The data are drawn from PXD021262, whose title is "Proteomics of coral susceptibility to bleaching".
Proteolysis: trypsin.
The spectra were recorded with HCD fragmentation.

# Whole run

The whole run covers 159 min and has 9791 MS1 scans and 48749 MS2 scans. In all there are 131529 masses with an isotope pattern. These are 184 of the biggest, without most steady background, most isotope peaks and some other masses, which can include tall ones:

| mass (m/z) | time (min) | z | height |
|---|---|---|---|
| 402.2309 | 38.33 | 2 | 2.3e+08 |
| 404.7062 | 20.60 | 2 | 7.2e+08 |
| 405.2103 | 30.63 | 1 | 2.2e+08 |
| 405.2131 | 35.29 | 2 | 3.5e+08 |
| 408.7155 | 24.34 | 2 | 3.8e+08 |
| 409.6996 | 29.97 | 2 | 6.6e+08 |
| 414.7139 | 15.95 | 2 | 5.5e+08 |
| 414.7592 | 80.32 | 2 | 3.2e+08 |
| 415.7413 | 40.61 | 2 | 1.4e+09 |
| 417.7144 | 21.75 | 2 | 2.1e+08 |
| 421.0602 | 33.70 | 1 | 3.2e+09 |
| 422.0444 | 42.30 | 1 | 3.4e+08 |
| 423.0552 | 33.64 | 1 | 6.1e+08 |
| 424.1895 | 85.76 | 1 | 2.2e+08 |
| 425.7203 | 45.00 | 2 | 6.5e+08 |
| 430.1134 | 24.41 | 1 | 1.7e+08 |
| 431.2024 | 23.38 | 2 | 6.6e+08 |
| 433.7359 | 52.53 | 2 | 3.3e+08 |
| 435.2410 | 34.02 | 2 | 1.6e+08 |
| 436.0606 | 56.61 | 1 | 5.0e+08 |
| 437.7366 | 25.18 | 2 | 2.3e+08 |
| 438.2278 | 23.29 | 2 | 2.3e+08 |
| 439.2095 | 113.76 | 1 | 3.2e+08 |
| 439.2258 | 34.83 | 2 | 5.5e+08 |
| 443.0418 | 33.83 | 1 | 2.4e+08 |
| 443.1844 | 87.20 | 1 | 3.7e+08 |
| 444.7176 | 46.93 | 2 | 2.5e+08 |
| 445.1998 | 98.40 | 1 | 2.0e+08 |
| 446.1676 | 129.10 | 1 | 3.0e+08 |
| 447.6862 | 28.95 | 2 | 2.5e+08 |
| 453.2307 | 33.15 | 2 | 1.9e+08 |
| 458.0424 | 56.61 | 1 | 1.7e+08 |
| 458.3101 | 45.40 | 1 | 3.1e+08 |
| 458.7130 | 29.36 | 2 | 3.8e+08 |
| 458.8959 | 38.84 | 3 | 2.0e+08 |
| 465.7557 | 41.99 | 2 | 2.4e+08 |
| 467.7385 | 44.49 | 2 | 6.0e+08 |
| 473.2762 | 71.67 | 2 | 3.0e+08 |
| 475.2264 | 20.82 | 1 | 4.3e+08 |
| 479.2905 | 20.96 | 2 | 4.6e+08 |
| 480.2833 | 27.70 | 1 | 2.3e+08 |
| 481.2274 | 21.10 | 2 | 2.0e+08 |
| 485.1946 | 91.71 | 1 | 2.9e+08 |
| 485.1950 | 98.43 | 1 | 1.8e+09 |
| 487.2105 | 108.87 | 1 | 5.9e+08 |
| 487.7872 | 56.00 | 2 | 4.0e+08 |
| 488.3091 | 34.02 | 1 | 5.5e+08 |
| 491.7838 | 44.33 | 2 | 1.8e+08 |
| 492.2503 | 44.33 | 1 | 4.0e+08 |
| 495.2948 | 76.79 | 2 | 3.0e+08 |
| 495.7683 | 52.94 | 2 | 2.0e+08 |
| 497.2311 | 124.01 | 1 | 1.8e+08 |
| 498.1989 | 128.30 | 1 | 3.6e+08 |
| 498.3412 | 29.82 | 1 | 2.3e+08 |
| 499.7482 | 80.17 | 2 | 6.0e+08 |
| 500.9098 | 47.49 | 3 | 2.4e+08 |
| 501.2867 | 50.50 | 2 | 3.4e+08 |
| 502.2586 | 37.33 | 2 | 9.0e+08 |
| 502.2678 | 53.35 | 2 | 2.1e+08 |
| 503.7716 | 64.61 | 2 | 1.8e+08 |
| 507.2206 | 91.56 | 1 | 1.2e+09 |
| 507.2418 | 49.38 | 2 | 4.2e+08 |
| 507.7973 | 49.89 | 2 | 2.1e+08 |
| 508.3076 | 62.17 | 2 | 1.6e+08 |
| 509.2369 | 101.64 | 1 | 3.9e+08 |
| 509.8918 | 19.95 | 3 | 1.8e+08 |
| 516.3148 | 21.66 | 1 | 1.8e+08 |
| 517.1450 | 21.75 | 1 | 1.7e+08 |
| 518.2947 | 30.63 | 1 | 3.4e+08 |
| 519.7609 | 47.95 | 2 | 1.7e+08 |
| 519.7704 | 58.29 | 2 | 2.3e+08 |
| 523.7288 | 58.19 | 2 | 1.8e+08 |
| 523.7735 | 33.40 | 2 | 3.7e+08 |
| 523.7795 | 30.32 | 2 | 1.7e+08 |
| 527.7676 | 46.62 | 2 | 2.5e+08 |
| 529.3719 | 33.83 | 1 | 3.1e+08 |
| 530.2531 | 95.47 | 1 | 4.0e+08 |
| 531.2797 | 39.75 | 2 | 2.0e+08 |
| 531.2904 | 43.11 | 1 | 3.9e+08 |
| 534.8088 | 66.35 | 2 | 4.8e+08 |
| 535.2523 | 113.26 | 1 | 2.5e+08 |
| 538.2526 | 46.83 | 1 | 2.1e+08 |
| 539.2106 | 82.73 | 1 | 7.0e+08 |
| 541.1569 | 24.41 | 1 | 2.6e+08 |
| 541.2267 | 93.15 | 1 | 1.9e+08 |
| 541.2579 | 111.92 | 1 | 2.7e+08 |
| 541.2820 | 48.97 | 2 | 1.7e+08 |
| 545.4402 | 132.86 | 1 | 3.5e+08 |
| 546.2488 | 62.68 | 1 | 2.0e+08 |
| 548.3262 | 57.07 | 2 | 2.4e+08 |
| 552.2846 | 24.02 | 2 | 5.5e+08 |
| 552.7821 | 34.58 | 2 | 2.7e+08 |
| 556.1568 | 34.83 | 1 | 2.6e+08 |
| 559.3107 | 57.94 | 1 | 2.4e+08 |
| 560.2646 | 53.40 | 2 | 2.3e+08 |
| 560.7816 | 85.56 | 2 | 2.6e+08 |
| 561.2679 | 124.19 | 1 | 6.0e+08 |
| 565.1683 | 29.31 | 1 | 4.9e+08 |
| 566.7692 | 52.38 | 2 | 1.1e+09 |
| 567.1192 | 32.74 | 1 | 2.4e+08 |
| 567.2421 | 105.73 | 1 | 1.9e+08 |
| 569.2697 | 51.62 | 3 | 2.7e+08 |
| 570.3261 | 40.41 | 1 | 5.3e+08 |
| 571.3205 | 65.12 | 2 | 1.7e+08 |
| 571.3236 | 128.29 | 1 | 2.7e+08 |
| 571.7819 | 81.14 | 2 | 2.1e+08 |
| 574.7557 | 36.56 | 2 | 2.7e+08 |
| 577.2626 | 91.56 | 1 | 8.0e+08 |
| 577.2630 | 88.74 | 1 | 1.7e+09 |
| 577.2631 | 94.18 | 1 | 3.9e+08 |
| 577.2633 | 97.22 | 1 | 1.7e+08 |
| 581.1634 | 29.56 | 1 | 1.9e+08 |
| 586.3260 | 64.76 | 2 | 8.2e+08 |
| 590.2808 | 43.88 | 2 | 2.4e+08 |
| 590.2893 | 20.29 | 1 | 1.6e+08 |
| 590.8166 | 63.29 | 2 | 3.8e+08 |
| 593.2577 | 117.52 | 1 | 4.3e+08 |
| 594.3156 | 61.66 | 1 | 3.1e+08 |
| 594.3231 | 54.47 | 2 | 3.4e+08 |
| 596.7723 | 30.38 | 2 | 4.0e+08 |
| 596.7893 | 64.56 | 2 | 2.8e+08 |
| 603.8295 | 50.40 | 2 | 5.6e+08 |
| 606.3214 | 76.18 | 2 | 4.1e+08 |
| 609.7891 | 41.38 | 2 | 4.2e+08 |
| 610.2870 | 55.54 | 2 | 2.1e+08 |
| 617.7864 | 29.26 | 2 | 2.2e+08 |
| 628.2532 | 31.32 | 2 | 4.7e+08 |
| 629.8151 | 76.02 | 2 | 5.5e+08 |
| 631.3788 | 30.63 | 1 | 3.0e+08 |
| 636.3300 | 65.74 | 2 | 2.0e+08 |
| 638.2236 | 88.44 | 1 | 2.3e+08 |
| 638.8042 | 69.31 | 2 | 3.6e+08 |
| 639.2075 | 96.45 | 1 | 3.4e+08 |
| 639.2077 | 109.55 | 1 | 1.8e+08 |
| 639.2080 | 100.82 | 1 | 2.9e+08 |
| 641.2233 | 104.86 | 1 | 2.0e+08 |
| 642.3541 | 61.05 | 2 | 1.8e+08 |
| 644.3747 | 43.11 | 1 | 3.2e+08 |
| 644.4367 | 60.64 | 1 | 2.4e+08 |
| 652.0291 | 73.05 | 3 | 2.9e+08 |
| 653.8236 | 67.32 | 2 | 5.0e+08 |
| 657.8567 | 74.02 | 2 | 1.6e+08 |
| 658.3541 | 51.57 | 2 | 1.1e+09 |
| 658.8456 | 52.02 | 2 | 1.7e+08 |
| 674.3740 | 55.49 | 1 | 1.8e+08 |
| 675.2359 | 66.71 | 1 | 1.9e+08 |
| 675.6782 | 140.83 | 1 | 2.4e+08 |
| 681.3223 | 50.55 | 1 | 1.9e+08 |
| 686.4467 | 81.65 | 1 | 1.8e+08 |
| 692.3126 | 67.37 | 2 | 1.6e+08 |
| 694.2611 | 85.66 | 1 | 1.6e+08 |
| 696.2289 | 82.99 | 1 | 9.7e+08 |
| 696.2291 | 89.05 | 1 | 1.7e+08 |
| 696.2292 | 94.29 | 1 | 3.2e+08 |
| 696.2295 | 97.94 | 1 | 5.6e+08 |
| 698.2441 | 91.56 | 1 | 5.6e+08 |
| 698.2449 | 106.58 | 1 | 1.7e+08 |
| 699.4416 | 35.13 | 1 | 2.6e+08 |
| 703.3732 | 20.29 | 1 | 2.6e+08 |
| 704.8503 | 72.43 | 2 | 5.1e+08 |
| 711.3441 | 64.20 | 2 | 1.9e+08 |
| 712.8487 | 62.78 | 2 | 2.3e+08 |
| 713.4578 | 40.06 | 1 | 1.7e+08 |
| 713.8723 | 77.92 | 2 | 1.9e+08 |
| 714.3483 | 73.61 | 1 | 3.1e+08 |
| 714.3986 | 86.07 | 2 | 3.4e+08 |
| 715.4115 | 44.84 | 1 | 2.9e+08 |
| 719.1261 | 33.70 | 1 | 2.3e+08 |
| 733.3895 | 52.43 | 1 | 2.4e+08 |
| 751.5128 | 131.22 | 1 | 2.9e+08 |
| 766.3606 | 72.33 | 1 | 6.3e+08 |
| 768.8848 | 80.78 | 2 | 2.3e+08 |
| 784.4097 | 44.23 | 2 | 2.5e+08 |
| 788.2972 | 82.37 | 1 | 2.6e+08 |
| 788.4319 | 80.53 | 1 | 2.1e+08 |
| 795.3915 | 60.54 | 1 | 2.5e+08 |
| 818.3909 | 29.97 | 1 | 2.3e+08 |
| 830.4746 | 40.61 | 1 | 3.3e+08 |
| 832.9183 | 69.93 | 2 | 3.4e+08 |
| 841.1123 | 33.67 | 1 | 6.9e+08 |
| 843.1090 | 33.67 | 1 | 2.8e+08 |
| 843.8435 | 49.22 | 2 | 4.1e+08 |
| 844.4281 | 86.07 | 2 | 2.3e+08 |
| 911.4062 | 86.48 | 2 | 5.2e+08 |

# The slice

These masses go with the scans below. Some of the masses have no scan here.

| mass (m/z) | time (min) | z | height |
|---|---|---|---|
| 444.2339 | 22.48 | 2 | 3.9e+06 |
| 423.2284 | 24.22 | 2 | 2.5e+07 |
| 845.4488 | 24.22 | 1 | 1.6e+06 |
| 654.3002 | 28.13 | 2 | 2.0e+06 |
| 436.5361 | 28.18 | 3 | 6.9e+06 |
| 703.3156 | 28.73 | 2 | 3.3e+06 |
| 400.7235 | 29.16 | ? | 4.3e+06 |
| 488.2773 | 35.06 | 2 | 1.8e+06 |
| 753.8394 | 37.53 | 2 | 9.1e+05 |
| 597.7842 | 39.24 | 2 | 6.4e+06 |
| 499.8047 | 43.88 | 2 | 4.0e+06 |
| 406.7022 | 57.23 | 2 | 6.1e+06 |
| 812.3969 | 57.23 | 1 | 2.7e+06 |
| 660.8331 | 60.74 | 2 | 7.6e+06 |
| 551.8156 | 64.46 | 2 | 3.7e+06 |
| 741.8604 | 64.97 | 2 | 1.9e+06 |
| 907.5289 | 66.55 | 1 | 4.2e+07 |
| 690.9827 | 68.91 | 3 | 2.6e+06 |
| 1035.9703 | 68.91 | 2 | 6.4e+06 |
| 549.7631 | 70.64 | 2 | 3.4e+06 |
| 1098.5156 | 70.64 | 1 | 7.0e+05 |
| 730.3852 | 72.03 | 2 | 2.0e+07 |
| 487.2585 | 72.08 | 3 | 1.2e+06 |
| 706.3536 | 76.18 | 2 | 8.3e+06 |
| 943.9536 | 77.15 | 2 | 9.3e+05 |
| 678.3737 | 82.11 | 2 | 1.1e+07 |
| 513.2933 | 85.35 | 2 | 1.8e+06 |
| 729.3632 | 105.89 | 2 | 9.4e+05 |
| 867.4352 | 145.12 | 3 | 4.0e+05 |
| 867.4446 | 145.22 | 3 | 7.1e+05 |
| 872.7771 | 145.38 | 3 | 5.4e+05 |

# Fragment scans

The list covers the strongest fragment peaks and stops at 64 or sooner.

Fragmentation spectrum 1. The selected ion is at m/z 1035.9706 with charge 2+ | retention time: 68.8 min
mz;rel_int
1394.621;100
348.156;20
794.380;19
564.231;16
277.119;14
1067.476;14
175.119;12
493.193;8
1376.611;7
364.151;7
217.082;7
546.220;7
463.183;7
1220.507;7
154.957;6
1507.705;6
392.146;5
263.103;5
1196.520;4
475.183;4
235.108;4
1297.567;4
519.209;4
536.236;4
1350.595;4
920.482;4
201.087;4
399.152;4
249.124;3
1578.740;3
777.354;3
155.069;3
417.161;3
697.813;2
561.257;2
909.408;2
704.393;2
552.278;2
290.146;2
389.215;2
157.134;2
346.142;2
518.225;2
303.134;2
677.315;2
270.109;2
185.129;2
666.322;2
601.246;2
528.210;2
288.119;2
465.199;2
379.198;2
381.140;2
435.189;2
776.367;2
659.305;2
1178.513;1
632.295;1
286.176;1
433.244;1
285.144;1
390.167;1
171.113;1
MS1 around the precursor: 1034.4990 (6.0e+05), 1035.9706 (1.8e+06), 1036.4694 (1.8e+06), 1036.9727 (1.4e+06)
Best candidate: TDFEAIPTEGTDQNYVDR (confidence 99%)
Peak assignments: y1 at 175.119, y2 at 290.146, y3 at 389.215, y4 at 552.278, y5 at 666.322, y6 at 794.380, y7 at 909.408, y9 at 1067.476, y10 at 1196.520, y11 at 1297.567, y12 at 1394.621, y12²⁺ at 697.813, y13 at 1507.705, y14 at 1578.740, b2 at 217.082, b3 at 364.151, b4 at 493.193, b5 at 564.231, b6 at 677.315, y6-H2O at 776.367, y6-NH3 at 777.354, y10-H2O at 1178.513, y12-H2O at 1376.611, b3-H2O at 346.142, b4-H2O at 475.183, b5-H2O at 546.220, b6-H2O at 659.305, a4 at 465.199, a5 at 536.236, internal-AI-CO at 157.134, internal-AI at 185.129, internal-EA at 201.087, internal-DF-CO at 235.108, internal-FE-CO at 249.124, internal-DF at 263.103, internal-TEG-H2O at 270.109, internal-FE at 277.119, internal-TEG at 288.119, internal-FEA at 348.156, internal-DFE at 392.146, internal-DFEA at 463.183, internal-PTEGTD at 601.246

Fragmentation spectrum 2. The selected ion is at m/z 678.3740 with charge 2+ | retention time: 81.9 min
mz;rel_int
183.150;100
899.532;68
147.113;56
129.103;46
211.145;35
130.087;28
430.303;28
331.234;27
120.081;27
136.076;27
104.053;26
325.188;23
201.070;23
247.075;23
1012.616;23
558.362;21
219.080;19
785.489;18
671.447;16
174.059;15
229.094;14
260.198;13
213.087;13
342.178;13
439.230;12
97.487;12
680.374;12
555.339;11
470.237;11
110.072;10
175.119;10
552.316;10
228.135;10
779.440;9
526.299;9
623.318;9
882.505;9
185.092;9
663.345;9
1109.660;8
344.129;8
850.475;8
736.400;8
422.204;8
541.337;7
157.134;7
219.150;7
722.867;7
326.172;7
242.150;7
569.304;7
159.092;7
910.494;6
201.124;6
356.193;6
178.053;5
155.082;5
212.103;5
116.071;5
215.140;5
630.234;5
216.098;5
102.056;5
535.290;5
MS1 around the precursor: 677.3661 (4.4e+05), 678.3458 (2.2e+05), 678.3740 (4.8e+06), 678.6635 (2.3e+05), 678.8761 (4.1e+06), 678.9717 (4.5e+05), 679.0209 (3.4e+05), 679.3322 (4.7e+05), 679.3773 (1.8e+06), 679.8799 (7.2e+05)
Best candidate: MDPLNNLQVAIK (confidence 99%)
Peak assignments: y1 at 147.113, y2 at 260.198, y3 at 331.234, y4 at 430.303, y5 at 558.362, y6 at 671.447, y7 at 785.489, y8 at 899.532, y9 at 1012.616, y10 at 1109.660, y10²⁺ at 555.339, b2 at 247.075, b3 at 344.129, y1-H2O at 129.103, y1-NH3 at 130.087, y5-NH3 at 541.337, y8-NH3 at 882.505, a2 at 219.080, internal-PL-CO at 183.150, internal-DP-CO at 185.092, internal-PL at 211.145, internal-DP at 213.087, internal-LN at 228.135, internal-NN at 229.094, internal-LQ at 242.150, internal-PLN at 325.188, internal-DPL at 326.172, internal-LNN at 342.178, internal-NLQ at 356.193, internal-PLNN at 439.230, internal-NNLQ at 470.237, internal-PLNNL at 552.316, internal-PLNNLQ at 680.374, imm M at 104.053

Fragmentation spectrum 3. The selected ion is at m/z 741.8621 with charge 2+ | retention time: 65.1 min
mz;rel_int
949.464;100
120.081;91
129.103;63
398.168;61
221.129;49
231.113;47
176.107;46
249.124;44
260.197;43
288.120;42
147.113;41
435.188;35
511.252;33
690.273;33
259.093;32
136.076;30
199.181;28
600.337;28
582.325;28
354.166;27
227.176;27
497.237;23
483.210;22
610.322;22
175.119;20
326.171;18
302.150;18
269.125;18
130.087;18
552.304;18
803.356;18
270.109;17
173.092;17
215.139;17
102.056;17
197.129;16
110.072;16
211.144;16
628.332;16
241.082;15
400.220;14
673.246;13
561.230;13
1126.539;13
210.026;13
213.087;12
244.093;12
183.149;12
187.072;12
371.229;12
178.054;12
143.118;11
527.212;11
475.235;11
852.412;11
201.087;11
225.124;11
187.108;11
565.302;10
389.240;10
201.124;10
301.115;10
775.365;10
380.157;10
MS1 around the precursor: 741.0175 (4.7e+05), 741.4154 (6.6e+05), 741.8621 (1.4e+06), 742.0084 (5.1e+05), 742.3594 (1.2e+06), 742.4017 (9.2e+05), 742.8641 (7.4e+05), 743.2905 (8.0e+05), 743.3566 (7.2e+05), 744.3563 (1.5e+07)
Best candidate: FTADVPGNEYEIK (confidence 99%)
Peak assignments: y1 at 147.113, y2 at 260.197, y3 at 389.240, y4 at 552.304, y7 at 852.412, y8 at 949.464, y8²⁺ at 475.235, b2 at 249.124, b4 at 435.188, y1-H2O at 129.103, y1-NH3 at 130.087, y3-H2O at 371.229, b2-H2O at 231.113, b3-H2O at 302.150, a2 at 221.129, internal-PGN at 269.125, internal-TAD-H2O at 270.109, internal-TAD at 288.120, internal-GNE at 301.115, internal-PGNE at 398.168, internal-PGNEY at 561.230, internal-PGNEYE at 690.273, imm E at 102.056, imm F at 120.081, imm Y at 136.076

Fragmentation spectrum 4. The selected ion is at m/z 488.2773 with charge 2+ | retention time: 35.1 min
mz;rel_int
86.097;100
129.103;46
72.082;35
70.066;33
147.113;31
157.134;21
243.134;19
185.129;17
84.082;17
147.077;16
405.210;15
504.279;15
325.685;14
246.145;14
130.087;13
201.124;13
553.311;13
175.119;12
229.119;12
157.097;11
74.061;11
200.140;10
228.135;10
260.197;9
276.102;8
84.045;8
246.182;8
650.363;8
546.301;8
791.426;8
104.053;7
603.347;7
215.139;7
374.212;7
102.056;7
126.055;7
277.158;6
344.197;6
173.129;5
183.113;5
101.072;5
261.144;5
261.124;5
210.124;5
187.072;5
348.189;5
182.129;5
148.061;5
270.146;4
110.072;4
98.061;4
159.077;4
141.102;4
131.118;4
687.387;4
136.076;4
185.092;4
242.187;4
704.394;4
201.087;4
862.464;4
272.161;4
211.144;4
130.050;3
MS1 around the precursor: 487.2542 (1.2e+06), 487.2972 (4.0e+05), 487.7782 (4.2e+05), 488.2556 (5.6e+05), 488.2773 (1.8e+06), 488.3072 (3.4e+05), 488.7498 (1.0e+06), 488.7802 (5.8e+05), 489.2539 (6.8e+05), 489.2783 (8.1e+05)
Best candidate: LASTVVGGGSK (confidence 99%)
Peak assignments: y1 at 147.113, y4 at 348.189, y5 at 405.210, y6 at 504.279, y7 at 603.347, y8 at 704.394, y9 at 791.426, y10 at 862.464, b2 at 185.129, b3 at 272.161, y1-H2O at 129.103, y1-NH3 at 130.087, a2 at 157.134, imm V at 72.082, imm T at 74.061, imm K-NH3 at 84.082, imm L/I at 86.097

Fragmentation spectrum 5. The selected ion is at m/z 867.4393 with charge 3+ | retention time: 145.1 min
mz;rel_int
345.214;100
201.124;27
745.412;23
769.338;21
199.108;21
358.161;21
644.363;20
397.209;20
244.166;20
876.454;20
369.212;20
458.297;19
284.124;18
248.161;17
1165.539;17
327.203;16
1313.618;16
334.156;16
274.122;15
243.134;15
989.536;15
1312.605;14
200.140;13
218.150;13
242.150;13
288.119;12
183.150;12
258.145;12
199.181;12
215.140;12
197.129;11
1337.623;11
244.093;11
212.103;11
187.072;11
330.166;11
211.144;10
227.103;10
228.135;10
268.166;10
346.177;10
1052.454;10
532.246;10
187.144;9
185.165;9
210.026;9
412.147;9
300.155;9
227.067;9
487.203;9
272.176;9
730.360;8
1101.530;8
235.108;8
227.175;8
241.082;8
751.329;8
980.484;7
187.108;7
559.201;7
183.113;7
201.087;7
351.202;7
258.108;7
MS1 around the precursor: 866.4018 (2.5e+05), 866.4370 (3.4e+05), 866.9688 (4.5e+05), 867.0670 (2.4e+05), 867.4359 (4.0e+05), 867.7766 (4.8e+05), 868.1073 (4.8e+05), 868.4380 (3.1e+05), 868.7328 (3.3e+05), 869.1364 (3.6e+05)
Best candidate: AN(+0.98)GGEEPLPEGIFWLLMTGEIPTK (confidence 95%)
Peak assignments: y2 at 248.161, y3 at 345.214, y4 at 458.297, y6 at 644.363, y7 at 745.412, y8 at 876.454, y9 at 989.536, b2 at 187.072, b3 at 244.093, b6 at 559.201, b8 at 769.338, b11 at 1052.454, b12 at 1165.539, b13 at 1312.605, y3-H2O at 327.203, b3-NH3 at 227.067, b5-H2O at 412.147, b8-H2O at 751.329, internal-PEG at 284.124, internal-TGE at 288.119, internal-EGI at 300.155, internal-LMT at 346.177, internal-LPEG at 397.209, internal-PEGIFW at 730.360, b13 iso1 at 1313.618

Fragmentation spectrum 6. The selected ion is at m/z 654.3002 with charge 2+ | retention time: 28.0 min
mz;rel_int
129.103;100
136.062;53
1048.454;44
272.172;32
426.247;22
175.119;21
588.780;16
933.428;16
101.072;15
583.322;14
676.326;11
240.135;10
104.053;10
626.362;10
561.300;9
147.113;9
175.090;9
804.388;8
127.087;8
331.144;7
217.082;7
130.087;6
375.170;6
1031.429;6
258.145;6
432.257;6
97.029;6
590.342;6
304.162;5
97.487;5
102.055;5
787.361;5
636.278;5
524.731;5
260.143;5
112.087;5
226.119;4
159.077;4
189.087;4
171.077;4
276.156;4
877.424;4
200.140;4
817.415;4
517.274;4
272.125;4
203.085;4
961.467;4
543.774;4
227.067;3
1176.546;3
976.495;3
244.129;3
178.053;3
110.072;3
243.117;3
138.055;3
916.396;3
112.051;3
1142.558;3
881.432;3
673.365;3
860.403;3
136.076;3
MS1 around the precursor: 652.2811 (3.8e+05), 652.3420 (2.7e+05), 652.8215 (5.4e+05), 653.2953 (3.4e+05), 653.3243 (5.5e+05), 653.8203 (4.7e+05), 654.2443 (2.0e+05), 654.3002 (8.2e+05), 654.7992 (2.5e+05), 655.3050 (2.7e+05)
Best candidate: MKDEQDEKER (confidence 99%)
Peak assignments: y1 at 175.119, y2 at 304.162, y3 at 432.257, y4 at 561.300, y5 at 676.326, y6 at 804.388, y7 at 933.428, y8 at 1048.454, y8²⁺ at 524.731, y9 at 1176.546, y9²⁺ at 588.780, b2 at 260.143, b3 at 375.170, y6-NH3 at 787.361, y7-NH3 at 916.396, y8-NH3 at 1031.429, b2-NH3 at 243.117, imm Q at 101.072, imm E at 102.055, imm M at 104.053, imm R-NH3 at 112.087

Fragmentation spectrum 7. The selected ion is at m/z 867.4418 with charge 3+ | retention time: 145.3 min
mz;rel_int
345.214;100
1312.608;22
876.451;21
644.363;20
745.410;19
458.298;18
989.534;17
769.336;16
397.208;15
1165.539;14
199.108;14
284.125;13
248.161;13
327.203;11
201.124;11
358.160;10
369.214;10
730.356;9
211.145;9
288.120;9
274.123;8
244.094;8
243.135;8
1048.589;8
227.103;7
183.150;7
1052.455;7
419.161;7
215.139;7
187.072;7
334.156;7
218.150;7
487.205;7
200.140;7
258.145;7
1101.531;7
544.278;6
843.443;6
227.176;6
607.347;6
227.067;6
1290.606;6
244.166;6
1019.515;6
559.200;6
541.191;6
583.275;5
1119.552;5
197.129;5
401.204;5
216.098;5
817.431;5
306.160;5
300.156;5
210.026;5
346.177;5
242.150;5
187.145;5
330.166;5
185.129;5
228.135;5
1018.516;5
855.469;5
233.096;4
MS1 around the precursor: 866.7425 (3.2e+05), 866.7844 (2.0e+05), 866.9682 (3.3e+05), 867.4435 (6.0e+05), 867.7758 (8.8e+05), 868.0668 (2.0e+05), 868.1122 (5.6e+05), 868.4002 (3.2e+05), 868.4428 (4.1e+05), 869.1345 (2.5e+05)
The same precursor as scan 5 and at about the same time. Shared peaks include scan 5's b13, y2, y3, y4, y6, y7, y8 and y9.
Best candidate: AN(+0.98)GGEEPLPEGIFWLLMTGEIPTK (confidence 95%)
Peak assignments: y2 at 248.161, y3 at 345.214, y4 at 458.298, y6 at 644.363, y7 at 745.410, y8 at 876.451, y9 at 989.534, b2 at 187.072, b3 at 244.094, b6 at 559.200, b8 at 769.336, b11 at 1052.455, b12 at 1165.539, b13 at 1312.608, y3-H2O at 327.203, b3-NH3 at 227.067, b6-H2O at 541.191, a3 at 216.098, internal-PL-CO at 183.150, internal-PT at 199.108, internal-PL at 211.145, internal-EI-CO at 215.139, internal-EP at 227.103, internal-LL at 227.176, internal-MT at 233.096, internal-EI at 243.135, internal-PEG at 284.125, internal-TGE at 288.120, internal-EGI at 300.156, internal-FW-CO at 306.160, internal-FW at 334.156, internal-LMT at 346.177, internal-LPEG at 397.208, internal-TGEI at 401.204, internal-MTGE at 419.161, internal-PEGIF at 544.278, internal-PLPEGI at 607.347, internal-PEGIFW at 730.356

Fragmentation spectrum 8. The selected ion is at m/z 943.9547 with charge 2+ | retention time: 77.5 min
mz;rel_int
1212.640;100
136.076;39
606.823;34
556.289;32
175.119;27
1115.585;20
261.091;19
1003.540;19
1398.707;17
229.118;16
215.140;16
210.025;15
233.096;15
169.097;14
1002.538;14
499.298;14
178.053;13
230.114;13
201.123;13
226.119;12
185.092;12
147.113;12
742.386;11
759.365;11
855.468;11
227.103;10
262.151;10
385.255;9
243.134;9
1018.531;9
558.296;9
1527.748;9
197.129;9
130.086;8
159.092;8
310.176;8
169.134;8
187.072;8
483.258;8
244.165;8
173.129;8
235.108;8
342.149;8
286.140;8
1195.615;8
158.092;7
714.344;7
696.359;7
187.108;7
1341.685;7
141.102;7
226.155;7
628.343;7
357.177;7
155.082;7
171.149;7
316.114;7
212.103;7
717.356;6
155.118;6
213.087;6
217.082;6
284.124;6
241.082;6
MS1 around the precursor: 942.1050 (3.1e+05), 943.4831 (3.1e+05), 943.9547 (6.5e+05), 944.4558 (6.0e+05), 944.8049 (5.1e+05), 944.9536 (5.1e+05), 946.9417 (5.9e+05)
Best candidate: EMVEGEPPYLNENPLR (confidence 99%)
Peak assignments: y1 at 175.119, y3 at 385.255, y4 at 499.298, y5 at 628.343, y6 at 742.386, y7 at 855.468, y8 at 1018.531, y9 at 1115.585, y9²⁺ at 558.296, y10 at 1212.640, y10²⁺ at 606.823, y11 at 1341.685, y12 at 1398.707, y13 at 1527.748, b2 at 261.091, y1-NH3 at 158.092, y10-NH3 at 1195.615, b3-H2O at 342.149, a2 at 233.096, internal-EG at 187.072, internal-VE-CO at 201.123, internal-NP at 212.103, internal-EP at 227.103, internal-VE at 229.118, internal-GEP at 284.124, internal-VEG at 286.140, internal-EGE at 316.114, internal-LNE at 357.177, internal-PPYLNE at 714.344, imm Y at 136.076

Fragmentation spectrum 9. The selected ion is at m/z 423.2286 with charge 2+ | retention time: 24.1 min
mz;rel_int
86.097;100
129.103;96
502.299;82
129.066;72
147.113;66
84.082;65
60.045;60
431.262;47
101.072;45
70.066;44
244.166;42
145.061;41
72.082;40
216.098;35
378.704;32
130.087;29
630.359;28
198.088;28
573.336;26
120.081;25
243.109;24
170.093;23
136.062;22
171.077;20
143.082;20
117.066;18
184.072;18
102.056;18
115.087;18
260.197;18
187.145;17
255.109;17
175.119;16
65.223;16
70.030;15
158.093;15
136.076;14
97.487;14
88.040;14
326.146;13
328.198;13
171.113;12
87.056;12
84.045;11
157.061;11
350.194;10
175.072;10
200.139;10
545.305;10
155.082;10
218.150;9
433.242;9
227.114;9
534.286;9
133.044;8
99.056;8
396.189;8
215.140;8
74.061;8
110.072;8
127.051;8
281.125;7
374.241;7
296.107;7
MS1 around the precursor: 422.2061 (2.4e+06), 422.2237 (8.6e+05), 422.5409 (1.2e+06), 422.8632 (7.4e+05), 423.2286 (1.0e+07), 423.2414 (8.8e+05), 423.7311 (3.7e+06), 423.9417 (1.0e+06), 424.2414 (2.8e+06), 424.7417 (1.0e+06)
Best candidate: AGSGAAGNLK (confidence 99%)
Peak assignments: y1 at 147.113, y2 at 260.197, y3 at 374.241, y4 at 431.262, y5 at 502.299, y6 at 573.336, y7 at 630.359, b2 at 129.066, b3 at 216.098, y1-H2O at 129.103, y1-NH3 at 130.087, y8-H2O²⁺ at 350.194, y9-H2O²⁺ at 378.704, b3-H2O at 198.088, b4-H2O at 255.109, b5-H2O at 326.146, a2 at 101.072, internal-AA-CO at 115.087, internal-GS-CO at 117.066, internal-GS-H2O at 127.051, internal-AA at 143.082, internal-GS at 145.061, internal-AGN at 243.109, imm S at 60.045, imm K-NH3 at 84.082, imm L/I at 86.097, imm N at 87.056

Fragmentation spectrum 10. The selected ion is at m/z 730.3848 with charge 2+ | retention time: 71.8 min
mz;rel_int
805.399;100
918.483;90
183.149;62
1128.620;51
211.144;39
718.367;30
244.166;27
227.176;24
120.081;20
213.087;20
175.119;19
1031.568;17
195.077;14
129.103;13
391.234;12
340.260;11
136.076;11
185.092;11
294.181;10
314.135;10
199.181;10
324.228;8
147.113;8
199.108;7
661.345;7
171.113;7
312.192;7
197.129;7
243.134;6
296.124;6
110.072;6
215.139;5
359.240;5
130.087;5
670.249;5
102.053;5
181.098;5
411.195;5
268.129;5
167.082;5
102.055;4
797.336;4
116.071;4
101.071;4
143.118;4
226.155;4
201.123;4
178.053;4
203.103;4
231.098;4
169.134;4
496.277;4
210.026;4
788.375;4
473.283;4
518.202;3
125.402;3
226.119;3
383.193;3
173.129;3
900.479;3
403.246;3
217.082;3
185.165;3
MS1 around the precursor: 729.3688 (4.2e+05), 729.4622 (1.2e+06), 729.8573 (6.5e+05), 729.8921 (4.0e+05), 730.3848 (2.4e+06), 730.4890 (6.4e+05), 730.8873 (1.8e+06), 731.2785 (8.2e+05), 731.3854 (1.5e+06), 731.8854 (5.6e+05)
Best candidate: ETTPIISGGMNALR (confidence 99%)
Peak assignments: y1 at 175.119, y3 at 359.240, y4 at 473.283, y6 at 661.345, y7 at 718.367, y8 at 805.399, y9 at 918.483, y10 at 1031.568, y11 at 1128.620, b2 at 231.098, y8-NH3 at 788.375, y9-H2O at 900.479, b2-H2O at 213.087, b3-H2O at 314.135, a1 at 102.055, a2 at 203.103, internal-TP-CO at 171.113, internal-IS-CO at 173.129, internal-TP-H2O at 181.098, internal-PI-CO at 183.149, internal-TP at 199.108, internal-II-CO at 199.181, internal-IS at 201.123, internal-PI at 211.144, internal-II at 227.176, internal-TPI-H2O at 294.181, internal-TPI at 312.192, internal-PII at 324.228

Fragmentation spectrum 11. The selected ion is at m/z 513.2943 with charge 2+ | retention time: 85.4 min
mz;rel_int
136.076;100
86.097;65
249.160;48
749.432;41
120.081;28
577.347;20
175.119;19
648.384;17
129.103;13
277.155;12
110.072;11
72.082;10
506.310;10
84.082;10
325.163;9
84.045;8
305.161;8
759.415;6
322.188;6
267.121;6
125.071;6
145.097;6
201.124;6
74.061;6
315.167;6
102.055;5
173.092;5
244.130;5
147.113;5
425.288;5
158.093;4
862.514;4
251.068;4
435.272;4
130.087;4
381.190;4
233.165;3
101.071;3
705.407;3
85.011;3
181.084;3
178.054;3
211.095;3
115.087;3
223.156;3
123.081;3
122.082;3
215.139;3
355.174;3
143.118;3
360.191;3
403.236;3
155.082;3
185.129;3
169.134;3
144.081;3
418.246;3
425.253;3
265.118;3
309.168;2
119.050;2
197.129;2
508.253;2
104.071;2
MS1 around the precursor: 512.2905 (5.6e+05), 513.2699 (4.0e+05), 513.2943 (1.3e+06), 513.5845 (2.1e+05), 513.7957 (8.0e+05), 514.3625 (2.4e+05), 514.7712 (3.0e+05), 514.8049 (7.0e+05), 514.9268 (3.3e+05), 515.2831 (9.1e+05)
Best candidate: YLTAAALFR (confidence 99%)
Peak assignments: y1 at 175.119, y2 at 322.188, y3 at 435.272, y4 at 506.310, y5 at 577.347, y6 at 648.384, y7 at 749.432, y8 at 862.514, b2 at 277.155, y1-NH3 at 158.093, y2-NH3 at 305.161, y3-NH3 at 418.246, b3-H2O at 360.191, a2 at 249.160, internal-TA-CO at 145.097, internal-TA-H2O at 155.082, internal-TA at 173.092, internal-AL at 185.129, internal-LT-H2O at 197.129, internal-LT at 215.139, internal-TAA at 244.130, internal-TAAA at 315.167, internal-AALF at 403.236, imm T at 74.061, imm L/I at 86.097, imm F at 120.081, imm Y at 136.076

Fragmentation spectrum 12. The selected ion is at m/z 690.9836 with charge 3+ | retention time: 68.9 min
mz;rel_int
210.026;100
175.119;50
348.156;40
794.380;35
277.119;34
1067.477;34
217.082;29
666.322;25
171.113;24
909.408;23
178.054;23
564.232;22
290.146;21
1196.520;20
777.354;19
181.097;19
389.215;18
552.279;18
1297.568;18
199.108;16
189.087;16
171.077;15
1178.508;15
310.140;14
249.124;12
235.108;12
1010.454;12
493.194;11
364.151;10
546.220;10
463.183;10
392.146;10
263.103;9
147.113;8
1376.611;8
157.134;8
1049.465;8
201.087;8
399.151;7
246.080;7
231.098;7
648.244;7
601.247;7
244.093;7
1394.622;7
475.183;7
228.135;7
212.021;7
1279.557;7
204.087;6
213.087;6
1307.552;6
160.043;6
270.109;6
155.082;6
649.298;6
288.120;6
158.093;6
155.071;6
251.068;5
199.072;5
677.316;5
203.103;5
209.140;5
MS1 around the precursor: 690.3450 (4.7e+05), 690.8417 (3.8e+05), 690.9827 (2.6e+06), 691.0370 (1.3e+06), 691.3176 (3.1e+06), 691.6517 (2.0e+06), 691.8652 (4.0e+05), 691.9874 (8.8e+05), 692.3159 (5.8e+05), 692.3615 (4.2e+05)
Same neutral mass as scan 1, in a different charge state and at about the same time. The peaks in common include scan 1's y4, y5, y6, y7, y9, y10, y11 and y12.
Best candidate: TDFEAIPTEGTDQNYVDR (confidence 99%)
Peak assignments: y1 at 175.119, y2 at 290.146, y3 at 389.215, y4 at 552.279, y5 at 666.322, y6 at 794.380, y7 at 909.408, y8 at 1010.454, y9 at 1067.477, y10 at 1196.520, y11 at 1297.568, y12 at 1394.622, b2 at 217.082, b3 at 364.151, b4 at 493.194, b5 at 564.232, b6 at 677.316, y1-NH3 at 158.093, y6-NH3 at 777.354, y9-H2O at 1049.465, y10-H2O at 1178.508, y11-H2O at 1279.557, y12-H2O at 1376.611, b2-H2O at 199.072, b4-H2O at 475.183, b5-H2O at 546.220, a2 at 189.087, internal-PT-CO at 171.113, internal-PT-H2O at 181.097, internal-PT at 199.108, internal-EA at 201.087, internal-TE-CO at 203.103, internal-TE-H2O at 213.087, internal-TE at 231.098, internal-DF-CO at 235.108, internal-DQ at 244.093, internal-FE-CO at 249.124, internal-DF at 263.103, internal-TEG-H2O at 270.109, internal-FE at 277.119, internal-TEG at 288.120, internal-FEA at 348.156, internal-DFE at 392.146, internal-DFEA at 463.183, internal-PTEGTD at 601.247

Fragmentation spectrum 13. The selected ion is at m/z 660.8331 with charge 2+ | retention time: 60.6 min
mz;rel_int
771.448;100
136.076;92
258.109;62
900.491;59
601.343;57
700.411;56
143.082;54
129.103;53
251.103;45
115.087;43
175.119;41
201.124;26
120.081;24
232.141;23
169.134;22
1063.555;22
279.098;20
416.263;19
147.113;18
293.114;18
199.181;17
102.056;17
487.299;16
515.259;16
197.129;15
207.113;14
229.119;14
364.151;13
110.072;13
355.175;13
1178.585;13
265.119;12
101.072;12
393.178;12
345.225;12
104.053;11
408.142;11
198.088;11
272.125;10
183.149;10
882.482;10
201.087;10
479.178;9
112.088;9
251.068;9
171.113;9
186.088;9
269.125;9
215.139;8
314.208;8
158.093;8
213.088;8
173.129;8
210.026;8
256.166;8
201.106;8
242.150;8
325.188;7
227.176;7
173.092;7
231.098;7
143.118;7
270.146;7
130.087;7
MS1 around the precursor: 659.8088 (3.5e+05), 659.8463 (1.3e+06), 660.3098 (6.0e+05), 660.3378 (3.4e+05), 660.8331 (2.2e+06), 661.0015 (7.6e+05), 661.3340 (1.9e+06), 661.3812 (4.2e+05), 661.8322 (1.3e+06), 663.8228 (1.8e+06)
Best candidate: AADYEAVNAALGR (confidence 50%); else AADYEAVNAAIGR (confidence 50%)
The I/L forms fit the peaks equally well.
Peak assignments (best match): y1 at 175.119, y2 at 232.141, y3 at 345.225, y4 at 416.263, y5 at 487.299, y6 at 601.343, y7 at 700.411, y8 at 771.448, y9 at 900.491, y10 at 1063.555, y11 at 1178.585, b2 at 143.082, b3 at 258.109, y1-NH3 at 158.093, y9-H2O at 882.482, a2 at 115.087, internal-AV-CO at 143.118, internal-AV at 171.113, internal-EA-CO at 173.092, internal-NA at 186.088, internal-EA at 201.087, internal-ALG at 242.150, internal-DY-CO at 251.103, internal-AAL at 256.166, internal-YE-CO at 265.119, internal-DY at 279.098, internal-YE at 293.114, internal-YEA at 364.151, internal-DYE at 408.142, internal-ADYE at 479.178, imm E at 102.056, imm R-NH3 at 112.088, imm Y at 136.076

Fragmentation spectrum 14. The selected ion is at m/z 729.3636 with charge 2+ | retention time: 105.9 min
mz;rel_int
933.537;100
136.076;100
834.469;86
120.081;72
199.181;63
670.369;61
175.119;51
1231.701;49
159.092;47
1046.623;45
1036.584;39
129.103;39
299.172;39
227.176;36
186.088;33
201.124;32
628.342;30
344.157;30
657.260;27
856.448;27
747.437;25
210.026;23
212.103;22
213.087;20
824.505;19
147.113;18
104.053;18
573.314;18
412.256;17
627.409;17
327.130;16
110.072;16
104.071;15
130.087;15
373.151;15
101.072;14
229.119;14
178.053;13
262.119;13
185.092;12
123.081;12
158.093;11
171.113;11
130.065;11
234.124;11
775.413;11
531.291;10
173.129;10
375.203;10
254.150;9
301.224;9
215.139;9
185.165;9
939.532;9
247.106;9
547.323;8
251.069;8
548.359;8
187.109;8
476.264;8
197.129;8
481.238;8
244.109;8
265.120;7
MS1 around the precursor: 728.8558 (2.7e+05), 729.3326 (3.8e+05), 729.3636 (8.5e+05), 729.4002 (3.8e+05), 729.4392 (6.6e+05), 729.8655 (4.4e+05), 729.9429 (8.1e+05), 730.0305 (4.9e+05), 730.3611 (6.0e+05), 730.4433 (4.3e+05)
Best candidate: WGELDWPPPFGR isolated at M+1 (confidence 90%)
Peak assignments: y1 at 175.119, y4 at 476.264, y5 at 573.314, y6 at 670.369, y7 at 856.448, b2 at 244.109, b3 at 373.151, y1-NH3 at 158.093, imm F at 120.081, imm W at 159.092

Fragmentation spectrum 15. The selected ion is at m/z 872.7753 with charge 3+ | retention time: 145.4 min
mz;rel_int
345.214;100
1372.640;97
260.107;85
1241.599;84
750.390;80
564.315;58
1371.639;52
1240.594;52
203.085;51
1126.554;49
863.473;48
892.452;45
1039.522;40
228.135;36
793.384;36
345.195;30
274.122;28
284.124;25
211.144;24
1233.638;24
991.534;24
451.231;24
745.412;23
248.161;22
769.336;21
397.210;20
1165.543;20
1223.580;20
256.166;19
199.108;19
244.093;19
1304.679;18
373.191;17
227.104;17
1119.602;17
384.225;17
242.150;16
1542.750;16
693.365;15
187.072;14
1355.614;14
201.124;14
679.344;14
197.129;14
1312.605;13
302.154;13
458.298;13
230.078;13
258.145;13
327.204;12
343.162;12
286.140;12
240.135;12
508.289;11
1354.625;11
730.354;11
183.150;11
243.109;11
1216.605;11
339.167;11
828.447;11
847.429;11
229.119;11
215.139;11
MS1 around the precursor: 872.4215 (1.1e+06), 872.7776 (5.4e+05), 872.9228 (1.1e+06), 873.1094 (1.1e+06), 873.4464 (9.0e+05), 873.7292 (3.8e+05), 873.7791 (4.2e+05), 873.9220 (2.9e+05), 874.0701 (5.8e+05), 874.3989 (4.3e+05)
Compared with scan 7, this peptide measures about 16.00 Da heavier. Shared peaks include scan 7's b3, b8, b12, b13, y2, y3, y4 and y7. Moved by the same mass: that scan's y8 to 892.452.
Best candidate: AN(+0.98)GGEEPLPEGIFWLLM(+15.99)TGEIPTK (confidence 85%); else something unlisted (confidence 15%)
Peak assignments: y2 at 248.161, y3 at 345.214, y4 at 458.298, y7 at 745.412, y8 at 892.452, y11 at 1304.679, b2 at 187.072, b3 at 244.093, b8 at 769.336, b12 at 1165.543, b13 at 1312.605, y3-H2O at 327.204, y8-CH4SO at 828.447

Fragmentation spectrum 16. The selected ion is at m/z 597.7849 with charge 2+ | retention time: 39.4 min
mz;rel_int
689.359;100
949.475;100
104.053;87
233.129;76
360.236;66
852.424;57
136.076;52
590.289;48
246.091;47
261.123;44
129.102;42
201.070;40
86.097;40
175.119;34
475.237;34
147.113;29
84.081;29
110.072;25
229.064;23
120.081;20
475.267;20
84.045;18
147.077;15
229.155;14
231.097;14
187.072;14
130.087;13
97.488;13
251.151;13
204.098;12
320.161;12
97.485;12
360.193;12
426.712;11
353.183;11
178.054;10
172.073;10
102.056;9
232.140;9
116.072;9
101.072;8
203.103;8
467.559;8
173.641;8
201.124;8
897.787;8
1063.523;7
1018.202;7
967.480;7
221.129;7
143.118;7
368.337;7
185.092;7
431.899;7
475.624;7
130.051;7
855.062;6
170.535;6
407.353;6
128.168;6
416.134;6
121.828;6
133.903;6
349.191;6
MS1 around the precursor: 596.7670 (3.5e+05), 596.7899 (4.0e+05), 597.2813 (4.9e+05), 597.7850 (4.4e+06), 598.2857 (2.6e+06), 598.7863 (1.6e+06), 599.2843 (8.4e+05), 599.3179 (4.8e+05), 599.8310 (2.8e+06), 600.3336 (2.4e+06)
Best candidate: MNPYVDDKGR (confidence 99%)
Peak assignments: y1 at 175.119, y2 at 232.140, y3 at 360.236, y4 at 475.267, y5 at 590.289, y6 at 689.359, y7 at 852.424, y7²⁺ at 426.712, y8 at 949.475, y8²⁺ at 475.237, y9 at 1063.523, b2 at 246.091, b2-NH3 at 229.064, internal-PY-CO at 233.129, internal-PY at 261.123, internal-PYV at 360.193, imm K-NH3 at 84.081, imm M at 104.053, imm Y at 136.076

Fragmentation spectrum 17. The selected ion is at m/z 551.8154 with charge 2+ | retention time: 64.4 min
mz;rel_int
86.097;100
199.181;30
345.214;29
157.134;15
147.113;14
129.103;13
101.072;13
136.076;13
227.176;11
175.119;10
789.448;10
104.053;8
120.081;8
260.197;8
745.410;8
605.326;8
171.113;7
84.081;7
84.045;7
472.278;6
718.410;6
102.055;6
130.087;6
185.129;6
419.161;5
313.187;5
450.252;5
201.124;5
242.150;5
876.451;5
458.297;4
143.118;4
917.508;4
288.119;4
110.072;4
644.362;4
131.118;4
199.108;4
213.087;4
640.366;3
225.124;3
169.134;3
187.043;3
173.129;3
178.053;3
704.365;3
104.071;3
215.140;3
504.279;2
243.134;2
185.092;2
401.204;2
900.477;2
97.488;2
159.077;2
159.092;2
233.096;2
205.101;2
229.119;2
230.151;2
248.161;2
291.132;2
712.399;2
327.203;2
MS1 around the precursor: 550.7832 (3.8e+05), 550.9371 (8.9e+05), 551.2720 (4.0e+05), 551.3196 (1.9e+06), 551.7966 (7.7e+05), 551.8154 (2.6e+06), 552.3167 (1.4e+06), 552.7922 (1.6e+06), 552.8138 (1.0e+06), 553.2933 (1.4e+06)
Compared with scan 5, this peptide measures about 1497.68 Da lighter. Recurring here: that scan's y2, y3, y4, y6, y7 and y8.
Best candidate: LLMTGEIPTK (confidence 99%)
Peak assignments: y1 at 147.113, y2 at 248.161, y3 at 345.214, y4 at 458.297, y6 at 644.362, y7 at 745.410, y8 at 876.451, b2 at 227.176, y1-H2O at 129.103, y1-NH3 at 130.087, y2-H2O at 230.151, y3-H2O at 327.203, a2 at 199.181, internal-TG at 159.077, internal-PT-CO at 171.113, internal-PT at 199.108, internal-MT-CO at 205.101, internal-EI-CO at 215.140, internal-EI-H2O at 225.124, internal-MT at 233.096, internal-EI at 243.134, internal-TGE at 288.119, internal-TGEI at 401.204, internal-MTGE at 419.161, imm E-H2O at 84.045, imm K-NH3 at 84.081, imm L/I at 86.097, imm E at 102.055, imm M at 104.053

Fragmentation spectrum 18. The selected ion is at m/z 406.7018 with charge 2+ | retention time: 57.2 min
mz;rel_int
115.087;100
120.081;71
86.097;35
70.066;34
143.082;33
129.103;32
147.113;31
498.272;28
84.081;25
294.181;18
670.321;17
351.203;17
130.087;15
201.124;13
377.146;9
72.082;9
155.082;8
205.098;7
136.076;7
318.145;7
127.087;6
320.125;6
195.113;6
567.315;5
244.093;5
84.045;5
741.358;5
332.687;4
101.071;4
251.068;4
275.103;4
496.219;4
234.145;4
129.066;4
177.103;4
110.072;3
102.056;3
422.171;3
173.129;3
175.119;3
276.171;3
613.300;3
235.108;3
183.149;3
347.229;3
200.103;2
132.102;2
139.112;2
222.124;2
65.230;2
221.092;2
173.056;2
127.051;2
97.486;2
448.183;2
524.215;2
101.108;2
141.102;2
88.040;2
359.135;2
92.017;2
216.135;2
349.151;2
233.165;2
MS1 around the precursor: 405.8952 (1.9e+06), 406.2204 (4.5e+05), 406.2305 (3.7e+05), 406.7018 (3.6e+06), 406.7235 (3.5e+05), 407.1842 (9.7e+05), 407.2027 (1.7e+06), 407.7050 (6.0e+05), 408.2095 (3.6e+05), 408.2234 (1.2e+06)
Best candidate: AAGDFGFK (confidence 99%)
Peak assignments: y1 at 147.113, y2 at 294.181, y3 at 351.203, y4 at 498.272, y5 at 613.300, y6 at 670.321, y7 at 741.358, b2 at 143.082, b3 at 200.103, y1-H2O at 129.103, y1-NH3 at 130.087, y2-H2O at 276.171, a2 at 115.087, internal-AG-CO at 101.071, internal-AG at 129.066, internal-GD at 173.056, internal-FG-CO at 177.103, internal-FG at 205.098, internal-AGD at 244.093, internal-GDF at 320.125, internal-GDFG at 377.146, imm K-NH3 at 84.081, imm D at 88.040, imm K at 101.108, imm F at 120.081

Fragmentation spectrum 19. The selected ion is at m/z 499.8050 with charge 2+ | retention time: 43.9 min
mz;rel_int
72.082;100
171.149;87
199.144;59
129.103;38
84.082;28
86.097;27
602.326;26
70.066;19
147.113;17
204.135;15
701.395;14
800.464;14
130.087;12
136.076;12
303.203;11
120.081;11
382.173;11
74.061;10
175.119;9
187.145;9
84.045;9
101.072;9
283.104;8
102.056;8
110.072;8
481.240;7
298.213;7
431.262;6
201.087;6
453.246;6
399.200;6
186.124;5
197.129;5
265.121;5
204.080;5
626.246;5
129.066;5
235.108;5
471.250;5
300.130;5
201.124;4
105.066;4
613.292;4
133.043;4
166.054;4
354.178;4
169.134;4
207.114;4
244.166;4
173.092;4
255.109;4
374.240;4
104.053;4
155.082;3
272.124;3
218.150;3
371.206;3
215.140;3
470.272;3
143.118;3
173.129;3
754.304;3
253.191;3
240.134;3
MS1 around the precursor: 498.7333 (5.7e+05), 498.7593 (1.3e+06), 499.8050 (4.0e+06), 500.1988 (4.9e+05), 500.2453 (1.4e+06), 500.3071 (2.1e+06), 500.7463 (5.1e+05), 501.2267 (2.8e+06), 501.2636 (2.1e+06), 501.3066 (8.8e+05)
Best candidate: VVVVGNGAVGK (confidence 99%)
Peak assignments: y1 at 147.113, y2 at 204.135, y3 at 303.203, y4 at 374.240, y5 at 431.262, y7 at 602.326, y8 at 701.395, y9 at 800.464, b2 at 199.144, b3 at 298.213, y1-H2O at 129.103, y1-NH3 at 130.087, y2-H2O at 186.124, a2 at 171.149, internal-GA-CO at 101.072, internal-GA at 129.066, internal-GNGA at 300.130, imm V at 72.082, imm K-NH3 at 84.082

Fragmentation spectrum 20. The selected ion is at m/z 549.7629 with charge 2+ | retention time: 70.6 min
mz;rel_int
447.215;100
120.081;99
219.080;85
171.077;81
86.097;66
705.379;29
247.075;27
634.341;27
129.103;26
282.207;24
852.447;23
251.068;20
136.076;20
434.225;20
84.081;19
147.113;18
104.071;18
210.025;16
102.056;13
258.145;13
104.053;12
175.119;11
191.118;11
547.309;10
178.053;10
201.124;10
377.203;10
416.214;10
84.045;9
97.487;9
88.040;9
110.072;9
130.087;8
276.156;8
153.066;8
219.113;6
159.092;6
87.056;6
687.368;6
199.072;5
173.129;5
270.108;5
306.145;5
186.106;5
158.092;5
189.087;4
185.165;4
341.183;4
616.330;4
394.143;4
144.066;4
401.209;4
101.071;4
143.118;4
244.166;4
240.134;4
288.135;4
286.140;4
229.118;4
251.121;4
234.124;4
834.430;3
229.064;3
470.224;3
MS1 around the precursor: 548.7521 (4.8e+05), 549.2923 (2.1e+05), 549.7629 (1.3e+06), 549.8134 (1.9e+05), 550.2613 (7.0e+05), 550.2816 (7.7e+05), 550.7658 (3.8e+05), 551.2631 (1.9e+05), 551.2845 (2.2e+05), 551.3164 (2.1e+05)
Best candidate: DMFASLGTEK (confidence 99%)
Peak assignments: y1 at 147.113, y2 at 276.156, y3 at 377.203, y4 at 434.225, y5 at 547.309, y6 at 634.341, y7 at 705.379, y8 at 852.447, b2 at 247.075, b3 at 394.143, y1-H2O at 129.103, y1-NH3 at 130.087, y2-H2O at 258.145, y4-H2O at 416.214, y6-H2O at 616.330, y7-H2O at 687.368, y8-H2O at 834.430, b2-H2O at 229.064, a1 at 88.040, a2 at 219.080, internal-SL-CO at 173.129, internal-FA-CO at 191.118, internal-SL at 201.124, internal-FA at 219.113, internal-FAS-H2O at 288.135, internal-FAS at 306.145, imm E-H2O at 84.045, imm K-NH3 at 84.081, imm L/I at 86.097, imm E at 102.056, imm M at 104.053, imm F at 120.081

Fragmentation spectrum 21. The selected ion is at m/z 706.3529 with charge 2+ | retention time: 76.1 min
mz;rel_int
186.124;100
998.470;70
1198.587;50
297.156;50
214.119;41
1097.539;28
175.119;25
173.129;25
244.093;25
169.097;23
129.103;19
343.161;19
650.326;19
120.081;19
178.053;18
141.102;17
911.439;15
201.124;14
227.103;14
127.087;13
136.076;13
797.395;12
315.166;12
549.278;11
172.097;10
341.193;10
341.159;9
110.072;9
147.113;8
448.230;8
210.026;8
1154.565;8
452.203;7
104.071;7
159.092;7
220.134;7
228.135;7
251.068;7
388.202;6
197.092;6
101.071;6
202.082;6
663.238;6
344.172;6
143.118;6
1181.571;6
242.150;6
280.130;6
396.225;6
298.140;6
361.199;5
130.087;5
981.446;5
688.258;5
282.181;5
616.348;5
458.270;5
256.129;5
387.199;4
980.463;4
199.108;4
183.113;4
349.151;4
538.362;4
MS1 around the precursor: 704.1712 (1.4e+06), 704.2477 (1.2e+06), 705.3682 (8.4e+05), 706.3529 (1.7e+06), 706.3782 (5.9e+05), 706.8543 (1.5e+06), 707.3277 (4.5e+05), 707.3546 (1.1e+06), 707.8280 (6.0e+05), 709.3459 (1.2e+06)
Best candidate: NVTVSNFTTSWR (confidence 99%)
Peak assignments: y1 at 175.119, y2 at 361.199, y3 at 448.230, y4 at 549.278, y5 at 650.326, y6 at 797.395, y7 at 911.439, y8 at 998.470, y9 at 1097.539, y10 at 1198.587, b2 at 214.119, b3 at 315.166, y2-NH3 at 344.172, y8-H2O at 980.463, y8-NH3 at 981.446, b2-NH3 at 197.092, b3-H2O at 297.156, b3-NH3 at 298.140, b4-H2O at 396.225, a2 at 186.124, internal-VT-CO at 173.129, internal-VT-H2O at 183.113, internal-VT at 201.124, internal-SN at 202.082, internal-SNF at 349.151, imm F at 120.081, imm W at 159.092

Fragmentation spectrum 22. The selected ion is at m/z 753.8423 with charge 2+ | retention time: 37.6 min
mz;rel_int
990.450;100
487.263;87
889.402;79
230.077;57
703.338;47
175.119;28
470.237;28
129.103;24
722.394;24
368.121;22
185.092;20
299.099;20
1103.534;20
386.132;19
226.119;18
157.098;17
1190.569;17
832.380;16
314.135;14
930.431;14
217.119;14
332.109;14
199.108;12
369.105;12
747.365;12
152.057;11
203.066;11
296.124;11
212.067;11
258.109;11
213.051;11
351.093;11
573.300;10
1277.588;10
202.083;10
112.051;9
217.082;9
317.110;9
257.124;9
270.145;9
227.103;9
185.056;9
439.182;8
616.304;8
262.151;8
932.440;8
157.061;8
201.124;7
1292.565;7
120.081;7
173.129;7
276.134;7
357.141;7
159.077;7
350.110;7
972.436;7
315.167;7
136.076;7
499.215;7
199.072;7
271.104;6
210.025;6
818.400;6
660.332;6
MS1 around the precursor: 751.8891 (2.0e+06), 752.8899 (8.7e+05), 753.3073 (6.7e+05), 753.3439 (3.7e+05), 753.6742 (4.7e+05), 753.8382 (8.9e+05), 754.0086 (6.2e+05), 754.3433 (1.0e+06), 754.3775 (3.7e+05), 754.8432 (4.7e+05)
Best candidate: DNSSLTGESEPQSR (confidence 99%)
Peak assignments: y1 at 175.119, y2 at 262.151, y4 at 487.263, y5 at 616.304, y6 at 703.338, y7 at 832.380, y8 at 889.402, y9 at 990.450, y10 at 1103.534, y11 at 1190.569, y12 at 1277.588, b2 at 230.077, b3 at 317.110, y4-NH3 at 470.237, y9-H2O at 972.436, b2-H2O at 212.067, b2-NH3 at 213.051, b3-H2O at 299.099, b4-H2O at 386.132, b5-H2O at 499.215, a2 at 202.083, internal-TG at 159.077, internal-SL-CO at 173.129, internal-ES-H2O at 199.072, internal-EP-CO at 199.108, internal-SL at 201.124, internal-ES at 217.082, internal-PQ at 226.119, internal-EP at 227.103, internal-SEP-H2O at 296.124, internal-SEP at 314.135

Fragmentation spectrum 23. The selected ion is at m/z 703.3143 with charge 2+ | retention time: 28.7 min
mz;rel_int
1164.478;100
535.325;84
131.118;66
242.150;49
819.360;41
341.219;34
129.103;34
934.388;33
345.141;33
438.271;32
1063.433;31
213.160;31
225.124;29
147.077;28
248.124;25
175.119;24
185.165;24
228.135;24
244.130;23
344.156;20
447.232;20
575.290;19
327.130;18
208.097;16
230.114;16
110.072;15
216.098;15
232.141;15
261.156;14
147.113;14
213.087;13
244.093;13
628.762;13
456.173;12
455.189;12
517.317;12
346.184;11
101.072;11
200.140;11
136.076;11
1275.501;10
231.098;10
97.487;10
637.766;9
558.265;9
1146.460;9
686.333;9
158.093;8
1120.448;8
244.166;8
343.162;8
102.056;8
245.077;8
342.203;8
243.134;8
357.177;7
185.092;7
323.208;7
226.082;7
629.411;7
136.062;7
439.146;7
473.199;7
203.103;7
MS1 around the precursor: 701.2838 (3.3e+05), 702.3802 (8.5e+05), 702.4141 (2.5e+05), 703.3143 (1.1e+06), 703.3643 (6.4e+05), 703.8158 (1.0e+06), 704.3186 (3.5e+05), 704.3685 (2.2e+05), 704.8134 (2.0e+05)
Best candidate: LQTEDDEQTNGR (confidence 99%)
Peak assignments: y1 at 175.119, y2 at 232.141, y3 at 346.184, y4 at 447.232, y5 at 575.290, y7 at 819.360, y8 at 934.388, y9 at 1063.433, y10 at 1164.478, b2 at 242.150, y1-NH3 at 158.093, y5-NH3 at 558.265, y6-NH3²⁺ at 344.156, y10-H2O at 1146.460, y11-NH3 at 1275.501, y11-H2O²⁺ at 637.766, b2-NH3 at 225.124, internal-EQTN at 473.199, imm Q at 101.072, imm E at 102.056

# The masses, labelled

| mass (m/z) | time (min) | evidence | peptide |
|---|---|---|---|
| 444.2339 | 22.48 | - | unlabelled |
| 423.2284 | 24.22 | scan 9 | AGSGAAGNLK |
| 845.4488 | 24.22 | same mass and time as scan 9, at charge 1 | AGSGAAGNLK |
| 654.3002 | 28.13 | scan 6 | MKDEQDEKER |
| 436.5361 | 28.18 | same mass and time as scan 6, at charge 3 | MKDEQDEKER |
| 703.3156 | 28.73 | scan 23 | LQTEDDEQTNGR |
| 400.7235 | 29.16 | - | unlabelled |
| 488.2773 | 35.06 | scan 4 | LASTVVGGGSK |
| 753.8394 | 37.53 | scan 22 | DNSSLTGESEPQSR |
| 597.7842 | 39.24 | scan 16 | MNPYVDDKGR |
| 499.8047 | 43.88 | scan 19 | VVVVGNGAVGK |
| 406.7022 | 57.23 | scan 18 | AAGDFGFK |
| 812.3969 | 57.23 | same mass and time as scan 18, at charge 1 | AAGDFGFK |
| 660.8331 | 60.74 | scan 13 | AADYEAVNAALGR (I or L uncertain) |
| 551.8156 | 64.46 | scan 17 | LLMTGEIPTK |
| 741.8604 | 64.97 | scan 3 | FTADVPGNEYEIK |
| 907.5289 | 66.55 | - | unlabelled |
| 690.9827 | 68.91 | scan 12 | TDFEAIPTEGTDQNYVDR |
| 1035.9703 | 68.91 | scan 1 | TDFEAIPTEGTDQNYVDR |
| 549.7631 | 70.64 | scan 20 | DMFASLGTEK |
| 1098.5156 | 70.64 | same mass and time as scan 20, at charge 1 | DMFASLGTEK |
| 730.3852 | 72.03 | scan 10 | ETTPIISGGMNALR |
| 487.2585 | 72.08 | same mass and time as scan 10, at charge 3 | ETTPIISGGMNALR |
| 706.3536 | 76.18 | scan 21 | NVTVSNFTTSWR |
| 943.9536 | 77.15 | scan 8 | EMVEGEPPYLNENPLR |
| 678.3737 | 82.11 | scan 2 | MDPLNNLQVAIK |
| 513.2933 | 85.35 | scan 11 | YLTAAALFR |
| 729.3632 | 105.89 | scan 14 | WGELDWPPPFGR isolated at M+1 |
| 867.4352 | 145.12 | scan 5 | AN(+0.98)GGEEPLPEGIFWLLMTGEIPTK |
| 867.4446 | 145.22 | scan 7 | AN(+0.98)GGEEPLPEGIFWLLMTGEIPTK |
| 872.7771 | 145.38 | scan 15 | AN(+0.98)GGEEPLPEGIFWLLM(+15.99)TGEIPTK |